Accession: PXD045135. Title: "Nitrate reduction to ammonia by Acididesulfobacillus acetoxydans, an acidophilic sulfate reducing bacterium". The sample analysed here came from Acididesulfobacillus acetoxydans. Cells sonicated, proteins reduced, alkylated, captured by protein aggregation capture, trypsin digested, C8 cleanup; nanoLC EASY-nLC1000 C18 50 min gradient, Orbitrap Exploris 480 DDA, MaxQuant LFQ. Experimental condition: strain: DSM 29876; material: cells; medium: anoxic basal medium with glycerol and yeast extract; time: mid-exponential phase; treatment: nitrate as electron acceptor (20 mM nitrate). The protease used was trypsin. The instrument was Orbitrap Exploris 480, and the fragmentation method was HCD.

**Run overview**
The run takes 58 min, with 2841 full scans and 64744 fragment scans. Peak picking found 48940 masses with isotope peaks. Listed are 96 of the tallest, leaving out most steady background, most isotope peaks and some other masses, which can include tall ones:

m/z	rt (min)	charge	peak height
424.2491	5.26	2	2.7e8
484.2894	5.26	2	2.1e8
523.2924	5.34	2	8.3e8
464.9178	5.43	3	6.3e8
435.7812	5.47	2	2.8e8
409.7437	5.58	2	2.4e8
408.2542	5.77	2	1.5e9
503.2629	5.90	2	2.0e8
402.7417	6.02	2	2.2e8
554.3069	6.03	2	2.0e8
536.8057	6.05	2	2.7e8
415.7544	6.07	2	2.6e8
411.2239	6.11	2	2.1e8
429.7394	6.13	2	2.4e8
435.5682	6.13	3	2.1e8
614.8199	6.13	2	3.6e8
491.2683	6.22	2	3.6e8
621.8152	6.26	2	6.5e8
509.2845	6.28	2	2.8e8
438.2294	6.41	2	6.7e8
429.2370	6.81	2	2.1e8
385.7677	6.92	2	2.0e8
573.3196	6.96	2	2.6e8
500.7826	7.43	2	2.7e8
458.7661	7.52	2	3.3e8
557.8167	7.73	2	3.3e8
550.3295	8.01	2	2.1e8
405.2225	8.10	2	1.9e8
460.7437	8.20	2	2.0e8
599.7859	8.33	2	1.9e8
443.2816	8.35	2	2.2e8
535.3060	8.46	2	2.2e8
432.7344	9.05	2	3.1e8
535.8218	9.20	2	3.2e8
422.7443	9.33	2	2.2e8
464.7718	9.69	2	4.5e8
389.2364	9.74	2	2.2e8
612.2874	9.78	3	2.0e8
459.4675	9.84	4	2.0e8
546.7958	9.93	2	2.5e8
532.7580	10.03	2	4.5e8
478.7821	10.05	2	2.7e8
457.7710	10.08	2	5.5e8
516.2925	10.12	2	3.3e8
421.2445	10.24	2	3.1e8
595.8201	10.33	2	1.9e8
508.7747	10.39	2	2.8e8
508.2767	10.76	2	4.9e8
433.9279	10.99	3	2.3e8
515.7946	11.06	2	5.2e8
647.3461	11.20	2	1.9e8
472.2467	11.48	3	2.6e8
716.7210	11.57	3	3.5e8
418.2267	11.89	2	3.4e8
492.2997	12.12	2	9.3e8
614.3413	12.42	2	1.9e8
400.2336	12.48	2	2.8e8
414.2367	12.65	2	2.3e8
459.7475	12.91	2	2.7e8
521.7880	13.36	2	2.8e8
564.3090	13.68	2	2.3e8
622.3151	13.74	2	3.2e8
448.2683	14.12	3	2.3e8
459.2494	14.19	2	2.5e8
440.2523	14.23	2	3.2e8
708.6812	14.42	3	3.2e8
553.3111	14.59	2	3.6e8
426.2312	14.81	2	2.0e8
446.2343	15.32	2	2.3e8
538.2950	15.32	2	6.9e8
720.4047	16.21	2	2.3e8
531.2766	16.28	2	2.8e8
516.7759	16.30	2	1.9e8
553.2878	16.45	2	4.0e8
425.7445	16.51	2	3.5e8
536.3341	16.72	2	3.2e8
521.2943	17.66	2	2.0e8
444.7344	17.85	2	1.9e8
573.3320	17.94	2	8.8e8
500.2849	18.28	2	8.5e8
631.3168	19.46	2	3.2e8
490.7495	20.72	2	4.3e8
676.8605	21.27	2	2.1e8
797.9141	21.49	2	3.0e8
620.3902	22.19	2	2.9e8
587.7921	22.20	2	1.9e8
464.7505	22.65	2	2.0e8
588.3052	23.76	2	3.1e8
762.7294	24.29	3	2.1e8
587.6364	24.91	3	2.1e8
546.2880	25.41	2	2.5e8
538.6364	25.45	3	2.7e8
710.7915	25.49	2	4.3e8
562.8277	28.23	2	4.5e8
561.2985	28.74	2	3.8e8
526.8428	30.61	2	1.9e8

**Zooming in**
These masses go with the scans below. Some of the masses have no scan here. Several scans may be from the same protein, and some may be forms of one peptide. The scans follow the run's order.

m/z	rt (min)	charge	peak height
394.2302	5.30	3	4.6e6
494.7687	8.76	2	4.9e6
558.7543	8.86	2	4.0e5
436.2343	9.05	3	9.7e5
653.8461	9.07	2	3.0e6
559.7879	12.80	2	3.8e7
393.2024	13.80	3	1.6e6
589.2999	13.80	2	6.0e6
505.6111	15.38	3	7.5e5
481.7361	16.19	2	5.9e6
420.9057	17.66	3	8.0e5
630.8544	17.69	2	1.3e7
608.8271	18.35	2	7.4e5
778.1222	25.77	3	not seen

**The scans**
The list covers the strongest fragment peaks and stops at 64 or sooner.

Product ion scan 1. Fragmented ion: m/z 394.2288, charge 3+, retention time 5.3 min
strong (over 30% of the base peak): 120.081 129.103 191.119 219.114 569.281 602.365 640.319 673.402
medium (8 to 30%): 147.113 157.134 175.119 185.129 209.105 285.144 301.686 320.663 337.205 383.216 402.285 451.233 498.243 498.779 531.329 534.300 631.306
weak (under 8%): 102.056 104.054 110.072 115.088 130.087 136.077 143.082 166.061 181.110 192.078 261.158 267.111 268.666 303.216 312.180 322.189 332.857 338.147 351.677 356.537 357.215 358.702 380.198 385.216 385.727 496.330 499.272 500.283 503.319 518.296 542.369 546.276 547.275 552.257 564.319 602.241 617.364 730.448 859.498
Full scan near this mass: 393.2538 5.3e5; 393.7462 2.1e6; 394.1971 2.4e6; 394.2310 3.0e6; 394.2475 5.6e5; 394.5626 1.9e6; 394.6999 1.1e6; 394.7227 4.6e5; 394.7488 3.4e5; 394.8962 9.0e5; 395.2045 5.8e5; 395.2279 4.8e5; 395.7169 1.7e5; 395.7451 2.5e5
Peaks accounted for: immonium E at 102.06, immonium H at 110.07, y1-H2O at 129.10, y1-NH3 at 130.09, y1 at 147.11, a2 at 157.13, b2 at 185.13, y2 at 261.16, b3 at 322.19, y8³⁺ at 332.86, y9³⁺ at 356.54, y6-NH3²⁺ at 357.22, b4 at 451.23, y8²⁺ at 498.78, y4-H2O at 500.28, y4 at 518.30, y9²⁺ at 534.30, b5 at 564.32, y5 at 617.36, y6 at 730.45, y7 at 859.50
Best hit: IAHEIVEKNK
Est. probability: 99%
Protein: Bifunctional protein PyrR (pyrR, A0A8S0X6W9)
Further peaks fit a co-eluting peptide: FAADAHR (2+, m/z 394.20): y1 at 175.12, b2 at 219.11, y2 at 312.18, y3 at 383.22, y4 at 498.24, y5 at 569.28, y6 at 640.32

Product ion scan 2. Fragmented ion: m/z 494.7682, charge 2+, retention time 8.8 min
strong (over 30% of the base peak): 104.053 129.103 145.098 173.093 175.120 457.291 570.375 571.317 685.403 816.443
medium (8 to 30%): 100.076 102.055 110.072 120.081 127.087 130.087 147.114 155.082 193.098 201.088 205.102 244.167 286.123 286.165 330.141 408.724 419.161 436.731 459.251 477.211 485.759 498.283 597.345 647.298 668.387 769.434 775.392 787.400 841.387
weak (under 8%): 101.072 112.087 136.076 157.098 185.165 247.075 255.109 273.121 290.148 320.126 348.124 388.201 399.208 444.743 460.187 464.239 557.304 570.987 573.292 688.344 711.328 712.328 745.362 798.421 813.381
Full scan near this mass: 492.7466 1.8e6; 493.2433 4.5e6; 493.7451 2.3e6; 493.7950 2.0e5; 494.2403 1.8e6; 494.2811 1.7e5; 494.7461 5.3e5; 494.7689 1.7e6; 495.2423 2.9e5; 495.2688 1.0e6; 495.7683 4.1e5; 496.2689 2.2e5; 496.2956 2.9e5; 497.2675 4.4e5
Peaks accounted for: immonium M at 104.05, immonium R-NH3 at 112.09, y1-H2O at 129.10, y1-NH3 at 130.09, a2 at 145.10, y1 at 147.11, b2-H2O at 155.08, b2 at 173.09, y2 at 244.17, internal MD at 247.08, b3-H2O at 286.12, internal TMD at 348.12, y7²⁺ at 408.72, b4 at 419.16, y4 at 457.29, y8²⁺ at 459.25, p-H2O²⁺ at 485.76, y5 at 570.38, y6 at 685.40, y7 at 816.44
Best hit: ATMDLGRPK
Est. probability: 99%
Protein: Bifunctional protein PyrR (pyrR, A0A8S0X6W9)

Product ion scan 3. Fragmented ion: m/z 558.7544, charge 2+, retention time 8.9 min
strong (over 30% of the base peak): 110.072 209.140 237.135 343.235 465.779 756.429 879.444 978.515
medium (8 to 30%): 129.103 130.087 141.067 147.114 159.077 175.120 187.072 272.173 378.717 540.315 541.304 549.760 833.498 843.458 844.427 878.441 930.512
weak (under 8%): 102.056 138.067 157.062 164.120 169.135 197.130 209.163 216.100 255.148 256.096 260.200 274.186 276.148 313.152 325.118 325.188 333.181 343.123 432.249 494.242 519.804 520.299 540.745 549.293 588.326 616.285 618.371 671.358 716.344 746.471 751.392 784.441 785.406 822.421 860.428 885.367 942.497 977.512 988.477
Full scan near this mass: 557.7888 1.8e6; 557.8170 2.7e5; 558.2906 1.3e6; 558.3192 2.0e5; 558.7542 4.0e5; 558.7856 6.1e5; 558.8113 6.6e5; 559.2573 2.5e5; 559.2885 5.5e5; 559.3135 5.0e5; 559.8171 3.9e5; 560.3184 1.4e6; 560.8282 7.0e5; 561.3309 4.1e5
Peaks accounted for: none
Best hit: no reliable match

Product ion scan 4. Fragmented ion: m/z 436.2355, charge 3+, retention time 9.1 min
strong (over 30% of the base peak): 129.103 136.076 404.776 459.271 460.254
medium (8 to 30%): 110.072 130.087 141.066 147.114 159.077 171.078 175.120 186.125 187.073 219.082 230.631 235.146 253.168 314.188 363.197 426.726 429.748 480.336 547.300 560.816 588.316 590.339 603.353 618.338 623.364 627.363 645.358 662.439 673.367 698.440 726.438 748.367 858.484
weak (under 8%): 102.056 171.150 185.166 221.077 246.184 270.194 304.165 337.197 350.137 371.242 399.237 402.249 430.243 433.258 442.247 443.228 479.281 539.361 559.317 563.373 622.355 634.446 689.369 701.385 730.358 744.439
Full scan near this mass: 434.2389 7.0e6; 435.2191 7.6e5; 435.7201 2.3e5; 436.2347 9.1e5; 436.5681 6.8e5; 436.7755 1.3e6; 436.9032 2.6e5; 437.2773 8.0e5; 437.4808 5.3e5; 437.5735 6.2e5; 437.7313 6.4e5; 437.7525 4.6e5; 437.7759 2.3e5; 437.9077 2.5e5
Peaks accounted for: immonium Y at 136.08, a2 at 159.08, y1 at 175.12, b2 at 187.07, y4²⁺ at 230.63, b3 at 350.14, y3 at 363.20, internal VGKN at 399.24, y8²⁺ at 429.75, y4-H2O at 442.25, y4-NH3 at 443.23, y4 at 460.25, y9²⁺ at 479.28, y10²⁺ at 560.82, y6 at 673.37, b7-H2O at 730.36, b7 at 748.37, y8 at 858.48
Best hit: ADYVGKNVPTSR
Est. probability: 99%
Protein: Bifunctional protein PyrR (pyrR, A0A8S0X6W9)

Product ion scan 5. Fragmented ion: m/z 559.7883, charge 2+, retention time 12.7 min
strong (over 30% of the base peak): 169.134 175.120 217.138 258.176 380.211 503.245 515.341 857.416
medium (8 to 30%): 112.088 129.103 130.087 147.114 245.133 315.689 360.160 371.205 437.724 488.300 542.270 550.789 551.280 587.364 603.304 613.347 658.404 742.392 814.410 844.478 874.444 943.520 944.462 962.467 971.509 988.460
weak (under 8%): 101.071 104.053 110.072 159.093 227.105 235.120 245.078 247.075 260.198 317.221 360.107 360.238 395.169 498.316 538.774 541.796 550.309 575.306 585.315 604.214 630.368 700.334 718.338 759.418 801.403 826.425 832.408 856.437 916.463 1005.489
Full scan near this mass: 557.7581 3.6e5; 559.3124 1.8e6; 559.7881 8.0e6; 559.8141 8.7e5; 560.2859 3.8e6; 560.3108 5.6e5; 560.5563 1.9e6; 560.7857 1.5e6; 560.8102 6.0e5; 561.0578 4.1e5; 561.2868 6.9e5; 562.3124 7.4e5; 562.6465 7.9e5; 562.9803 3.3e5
Peaks accounted for: immonium M at 104.05, immonium R-NH3 at 112.09, y1 at 175.12, a2 at 217.14, internal DE at 245.08, b2 at 245.13, internal MD at 247.08, y4²⁺ at 258.18, y5²⁺ at 315.69, internal DED at 360.11, b3 at 360.16, y6-H2O²⁺ at 371.21, y6²⁺ at 380.21, y7²⁺ at 437.72, y4-NH3 at 498.32, y8²⁺ at 503.25, y4 at 515.34, y5-NH3 at 613.35, y5 at 630.37, y6-NH3 at 742.39, y6 at 759.42, y7-H2O at 856.44, y7-NH3 at 857.42, y7 at 874.44, a8 at 916.46, b8 at 944.46, y8-NH3 at 988.46, y8 at 1005.49
Best hit: LMDEDALRR
Est. probability: 99%
Protein: Bifunctional protein PyrR (pyrR, A0A8S0X6W9)
Further peaks fit a co-eluting peptide: GRGGAGFPTGLK (2+, m/z 559.31): y1 at 147.11, y2 at 260.20, y3 at 317.22, b7 at 603.30, b9 at 801.40, b11 at 971.51

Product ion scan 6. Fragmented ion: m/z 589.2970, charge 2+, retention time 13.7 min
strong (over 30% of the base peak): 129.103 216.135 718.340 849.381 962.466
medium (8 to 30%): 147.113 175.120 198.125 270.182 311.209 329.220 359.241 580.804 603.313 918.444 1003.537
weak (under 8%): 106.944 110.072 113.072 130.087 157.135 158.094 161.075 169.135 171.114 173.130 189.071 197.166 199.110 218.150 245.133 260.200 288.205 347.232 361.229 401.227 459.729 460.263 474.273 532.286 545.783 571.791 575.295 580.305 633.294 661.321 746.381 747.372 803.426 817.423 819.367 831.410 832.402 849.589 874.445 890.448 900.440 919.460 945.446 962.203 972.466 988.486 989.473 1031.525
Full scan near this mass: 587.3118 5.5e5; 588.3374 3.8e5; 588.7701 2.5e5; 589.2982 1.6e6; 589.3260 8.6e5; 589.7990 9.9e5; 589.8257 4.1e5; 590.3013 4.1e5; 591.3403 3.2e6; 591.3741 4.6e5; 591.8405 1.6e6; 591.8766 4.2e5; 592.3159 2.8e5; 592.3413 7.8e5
Peaks accounted for: y1-NH3 at 158.09, y1 at 175.12, b2-H2O at 198.13, b2-NH3 at 199.11, b2 at 216.14, internal LM at 245.13, y2 at 288.21, b3-H2O at 311.21, b3 at 329.22, y3 at 359.24, b4 at 460.26, y4 at 474.27, y9²⁺ at 545.78, b5 at 575.30, y5 at 603.31, y6 at 718.34, b7 at 819.37, y7 at 849.38, y8-NH3 at 945.45, y8 at 962.47
Best hit: SKLMDEDALR
Est. probability: 90%
Protein: Bifunctional protein PyrR (pyrR, A0A8S0X6W9)
Further peaks fit a co-eluting peptide: NFRNEGISIK (2+, m/z 589.32): y1 at 147.11, y2 at 260.20, y3 at 347.23, b7 at 831.41, b8 at 918.44, b9 at 1031.53

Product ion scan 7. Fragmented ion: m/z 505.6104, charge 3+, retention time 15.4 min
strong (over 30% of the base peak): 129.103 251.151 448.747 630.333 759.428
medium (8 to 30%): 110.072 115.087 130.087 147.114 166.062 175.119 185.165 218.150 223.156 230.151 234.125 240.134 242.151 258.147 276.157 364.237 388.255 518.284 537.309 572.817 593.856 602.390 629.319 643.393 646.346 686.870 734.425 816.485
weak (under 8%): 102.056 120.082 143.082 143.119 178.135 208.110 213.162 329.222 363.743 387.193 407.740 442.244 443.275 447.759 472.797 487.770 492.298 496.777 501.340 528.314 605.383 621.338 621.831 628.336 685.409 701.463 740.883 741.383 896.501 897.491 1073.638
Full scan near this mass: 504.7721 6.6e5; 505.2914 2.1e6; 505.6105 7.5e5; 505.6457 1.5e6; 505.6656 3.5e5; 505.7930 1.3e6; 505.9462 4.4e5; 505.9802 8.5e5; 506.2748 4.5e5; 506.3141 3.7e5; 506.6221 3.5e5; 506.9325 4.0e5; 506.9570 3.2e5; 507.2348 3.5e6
Peaks accounted for: a2 at 115.09, b2 at 143.08, y1 at 175.12, y6²⁺ at 363.74, y10²⁺ at 572.82, y11²⁺ at 630.33, y12²⁺ at 686.87
Best hit: AALDATMDLGRPKR
Est. probability: 90%
Protein: Bifunctional protein PyrR (pyrR, A0A8S0X6W9)
Further peaks fit a co-eluting peptide: LHLQLEEK (2+, m/z 505.29): y1 at 147.11, b2 at 251.15, y2 at 276.16, b3 at 364.24, y4 at 518.28, b5 at 605.38, y5 at 646.35, b6 at 734.43, y6 at 759.43

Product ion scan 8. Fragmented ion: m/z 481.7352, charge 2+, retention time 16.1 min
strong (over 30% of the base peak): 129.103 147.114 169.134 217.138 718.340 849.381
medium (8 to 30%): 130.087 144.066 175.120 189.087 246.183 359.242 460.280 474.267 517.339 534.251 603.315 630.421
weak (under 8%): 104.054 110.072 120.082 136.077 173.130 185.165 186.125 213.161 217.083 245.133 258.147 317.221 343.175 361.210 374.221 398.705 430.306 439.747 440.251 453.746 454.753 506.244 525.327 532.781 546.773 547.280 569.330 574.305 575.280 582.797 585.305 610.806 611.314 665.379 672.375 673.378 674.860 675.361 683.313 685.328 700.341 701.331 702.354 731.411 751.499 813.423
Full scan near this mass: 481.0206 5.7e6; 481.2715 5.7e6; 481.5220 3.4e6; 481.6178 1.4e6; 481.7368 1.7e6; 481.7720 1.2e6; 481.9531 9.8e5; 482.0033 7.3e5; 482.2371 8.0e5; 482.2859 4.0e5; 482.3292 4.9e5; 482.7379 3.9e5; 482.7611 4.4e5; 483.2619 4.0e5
Against scan 5, the neutral mass is about 156.11 Da lighter. Shared peaks include that scan's b2 and y1. Moved by the same mass: scan 5's y4 to 359.24 (y3 here), y5 to 474.27 (y4 here), y6 to 603.32 (y5 here), y7 to 718.34 (y6 here), y8 to 849.38 (y7 here).
Peaks accounted for: immonium M at 104.05, y1 at 175.12, a2 at 217.14, b2 at 245.13, y3 at 359.24, y4 at 474.27, y5-H2O at 585.31, y5 at 603.32, y6 at 718.34, y7 at 849.38
Best hit: LMDEDALR
Est. probability: 99%
Protein: Bifunctional protein PyrR (pyrR, A0A8S0X6W9)
Further peaks fit a co-eluting peptide: IDRENGKISLGLK (3+, m/z 481.62): y1 at 147.11, y3 at 317.22, y4 at 430.31, y5 at 517.34, y6 at 630.42, b6 at 685.33, b7 at 813.42

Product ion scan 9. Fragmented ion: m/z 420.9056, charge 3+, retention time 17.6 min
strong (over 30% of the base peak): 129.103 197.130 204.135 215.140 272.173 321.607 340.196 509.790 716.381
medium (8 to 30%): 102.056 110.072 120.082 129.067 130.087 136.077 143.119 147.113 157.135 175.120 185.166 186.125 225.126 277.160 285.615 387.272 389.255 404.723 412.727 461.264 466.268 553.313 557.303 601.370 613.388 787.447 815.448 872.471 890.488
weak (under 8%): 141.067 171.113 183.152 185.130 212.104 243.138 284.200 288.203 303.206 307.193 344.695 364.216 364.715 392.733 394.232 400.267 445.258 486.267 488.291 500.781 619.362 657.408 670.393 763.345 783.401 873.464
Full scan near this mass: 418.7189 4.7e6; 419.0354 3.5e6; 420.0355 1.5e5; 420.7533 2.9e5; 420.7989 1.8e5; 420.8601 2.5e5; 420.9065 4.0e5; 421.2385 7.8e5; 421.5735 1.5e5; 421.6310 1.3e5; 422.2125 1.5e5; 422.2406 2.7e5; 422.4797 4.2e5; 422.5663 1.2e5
Peaks accounted for: a1 at 102.06, y1-H2O at 129.10, y1-NH3 at 130.09, immonium Y at 136.08, y1 at 147.11, y2-H2O at 186.13, y2 at 204.14, a2 at 215.14, b2-H2O at 225.13, b2 at 243.14, y3 at 303.21, y9³⁺ at 340.20, y7²⁺ at 404.72, y8²⁺ at 461.26, y4 at 466.27, y9-H2O²⁺ at 500.78, y9²⁺ at 509.79, internal PIRAD at 553.31, internal PIRADY at 716.38
Best hit: ELPIRADYVGK
Est. probability: 99%
Protein: Bifunctional protein PyrR (pyrR, A0A8S0X6W9)

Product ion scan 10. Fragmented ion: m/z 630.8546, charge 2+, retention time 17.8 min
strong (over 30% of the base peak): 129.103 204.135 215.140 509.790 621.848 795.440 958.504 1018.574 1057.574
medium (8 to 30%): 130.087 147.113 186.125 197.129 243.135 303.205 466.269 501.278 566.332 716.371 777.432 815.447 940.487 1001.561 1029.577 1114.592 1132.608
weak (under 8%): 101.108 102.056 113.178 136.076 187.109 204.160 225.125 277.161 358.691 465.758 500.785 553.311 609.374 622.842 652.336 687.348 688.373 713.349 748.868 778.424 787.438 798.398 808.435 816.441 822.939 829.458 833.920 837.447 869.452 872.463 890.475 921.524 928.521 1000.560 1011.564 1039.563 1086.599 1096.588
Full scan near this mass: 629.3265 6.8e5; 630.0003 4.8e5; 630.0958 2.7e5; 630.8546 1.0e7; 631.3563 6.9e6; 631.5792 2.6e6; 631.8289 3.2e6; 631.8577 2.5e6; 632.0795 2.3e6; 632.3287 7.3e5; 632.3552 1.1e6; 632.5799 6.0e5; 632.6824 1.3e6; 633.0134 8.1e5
The same neutral mass as scan 9, in a different charge state and at about the same time. Shared peaks include that scan's b2, y1, y2, y3, y4 and y9²⁺.
Peaks accounted for: immonium K at 101.11, a1 at 102.06, y1-H2O at 129.10, y1-NH3 at 130.09, immonium Y at 136.08, y1 at 147.11, y2-H2O at 186.13, y2-NH3 at 187.11, y2 at 204.14, a2 at 215.14, b2-H2O at 225.13, b2 at 243.14, y3 at 303.21, y4 at 466.27, y9-H2O²⁺ at 500.79, y9-NH3²⁺ at 501.28, y9²⁺ at 509.79, internal PIRAD at 553.31, y10²⁺ at 566.33, b5 at 609.37, p-H2O²⁺ at 621.85, y6 at 652.34, internal PIRADY at 716.37, b7-H2O at 777.43, b7 at 795.44, y7 at 808.44, y8 at 921.52, b8-H2O at 940.49, b8 at 958.50, y9-H2O at 1000.56, y9 at 1018.57, a9 at 1029.58, b9-H2O at 1039.56, b9 at 1057.57, a10 at 1086.60, b10-H2O at 1096.59, b10 at 1114.59
Best hit: ELPIRADYVGK
Est. probability: 99%
Protein: Bifunctional protein PyrR (pyrR, A0A8S0X6W9)

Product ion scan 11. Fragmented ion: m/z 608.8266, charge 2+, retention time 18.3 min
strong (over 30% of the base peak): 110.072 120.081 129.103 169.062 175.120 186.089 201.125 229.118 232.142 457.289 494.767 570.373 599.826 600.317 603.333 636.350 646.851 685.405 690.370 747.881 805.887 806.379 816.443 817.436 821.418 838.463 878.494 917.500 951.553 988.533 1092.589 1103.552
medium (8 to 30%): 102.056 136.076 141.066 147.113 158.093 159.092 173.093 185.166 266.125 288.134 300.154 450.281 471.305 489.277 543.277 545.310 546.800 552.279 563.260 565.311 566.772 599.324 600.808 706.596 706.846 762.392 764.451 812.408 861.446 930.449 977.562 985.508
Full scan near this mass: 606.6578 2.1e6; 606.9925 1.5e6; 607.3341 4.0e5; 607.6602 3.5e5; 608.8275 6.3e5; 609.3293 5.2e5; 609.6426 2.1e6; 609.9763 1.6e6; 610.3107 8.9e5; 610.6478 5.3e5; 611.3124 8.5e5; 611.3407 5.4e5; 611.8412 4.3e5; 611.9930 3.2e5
Against scan 2, the neutral mass is about 228.12 Da heavier. Shared peaks include that scan's y1, y4, y5, y6 and y7.
Peaks accounted for: y1-H2O at 129.10, y1 at 147.11, a2 at 201.13, b2 at 229.12, b3 at 300.15, y4 at 457.29, y9²⁺ at 494.77, y10-H2O²⁺ at 543.28, y10²⁺ at 552.28, y5 at 570.37, p-NH3²⁺ at 600.32, y6 at 685.41, y7 at 816.44, y8 at 917.50, y9 at 988.53, y10 at 1103.55
Best hit: LDATMDLGRPK
Est. probability: 98%
Protein: Bifunctional protein PyrR (pyrR, A0A8S0X6W9)

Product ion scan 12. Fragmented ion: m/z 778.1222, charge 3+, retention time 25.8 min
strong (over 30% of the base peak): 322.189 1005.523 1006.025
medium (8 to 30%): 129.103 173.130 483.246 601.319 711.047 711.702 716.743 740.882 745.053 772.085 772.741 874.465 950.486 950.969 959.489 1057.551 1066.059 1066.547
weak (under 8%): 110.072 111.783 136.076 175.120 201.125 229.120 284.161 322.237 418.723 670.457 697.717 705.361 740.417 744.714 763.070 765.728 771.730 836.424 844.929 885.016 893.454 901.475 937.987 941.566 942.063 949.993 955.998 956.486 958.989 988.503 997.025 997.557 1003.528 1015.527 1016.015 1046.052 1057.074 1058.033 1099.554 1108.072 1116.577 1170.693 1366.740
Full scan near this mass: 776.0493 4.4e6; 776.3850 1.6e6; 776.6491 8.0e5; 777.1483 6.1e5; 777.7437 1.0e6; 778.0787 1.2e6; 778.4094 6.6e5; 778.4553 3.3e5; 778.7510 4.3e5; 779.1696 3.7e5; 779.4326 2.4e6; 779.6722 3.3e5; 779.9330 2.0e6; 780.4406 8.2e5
Peaks accounted for: immonium H at 110.07, y1 at 175.12, b3 at 322.19, y6 at 670.46, y19³⁺ at 716.74, y16²⁺ at 885.02, y17²⁺ at 941.57, y17²⁺+i at 942.06, y11 at 1170.69
Best hit: IAHEIVEKNKGTENVVLIGIR
Est. probability: 90%
Protein: Bifunctional protein PyrR (pyrR, A0A8S0X6W9)

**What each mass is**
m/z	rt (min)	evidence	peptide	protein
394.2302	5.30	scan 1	IAHEIVEKNK	pyrR
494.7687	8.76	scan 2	ATMDLGRPK	pyrR
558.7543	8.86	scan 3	unlabelled	-
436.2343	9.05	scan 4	ADYVGKNVPTSR	pyrR
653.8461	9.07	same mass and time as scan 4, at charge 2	ADYVGKNVPTSR	pyrR
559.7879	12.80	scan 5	LMDEDALRR	pyrR
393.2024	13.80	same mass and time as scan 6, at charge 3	SKLMDEDALR	pyrR
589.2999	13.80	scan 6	SKLMDEDALR	pyrR
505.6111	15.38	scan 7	AALDATMDLGRPKR	pyrR
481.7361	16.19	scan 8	LMDEDALR	pyrR
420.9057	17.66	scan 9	ELPIRADYVGK	pyrR
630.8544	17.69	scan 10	ELPIRADYVGK	pyrR
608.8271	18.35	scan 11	LDATMDLGRPK	pyrR
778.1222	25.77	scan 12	IAHEIVEKNKGTENVVLIGIR	pyrR

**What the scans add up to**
- Scans 1, 2, 4, 5, 6, 7, 8, 9, 10, 11 and 12: 10 peptides of Bifunctional protein PyrR (pyrR, A0A8S0X6W9). These scans cover residues 7-17, 22-42, 116-129 and 142-158 of its 184 residues.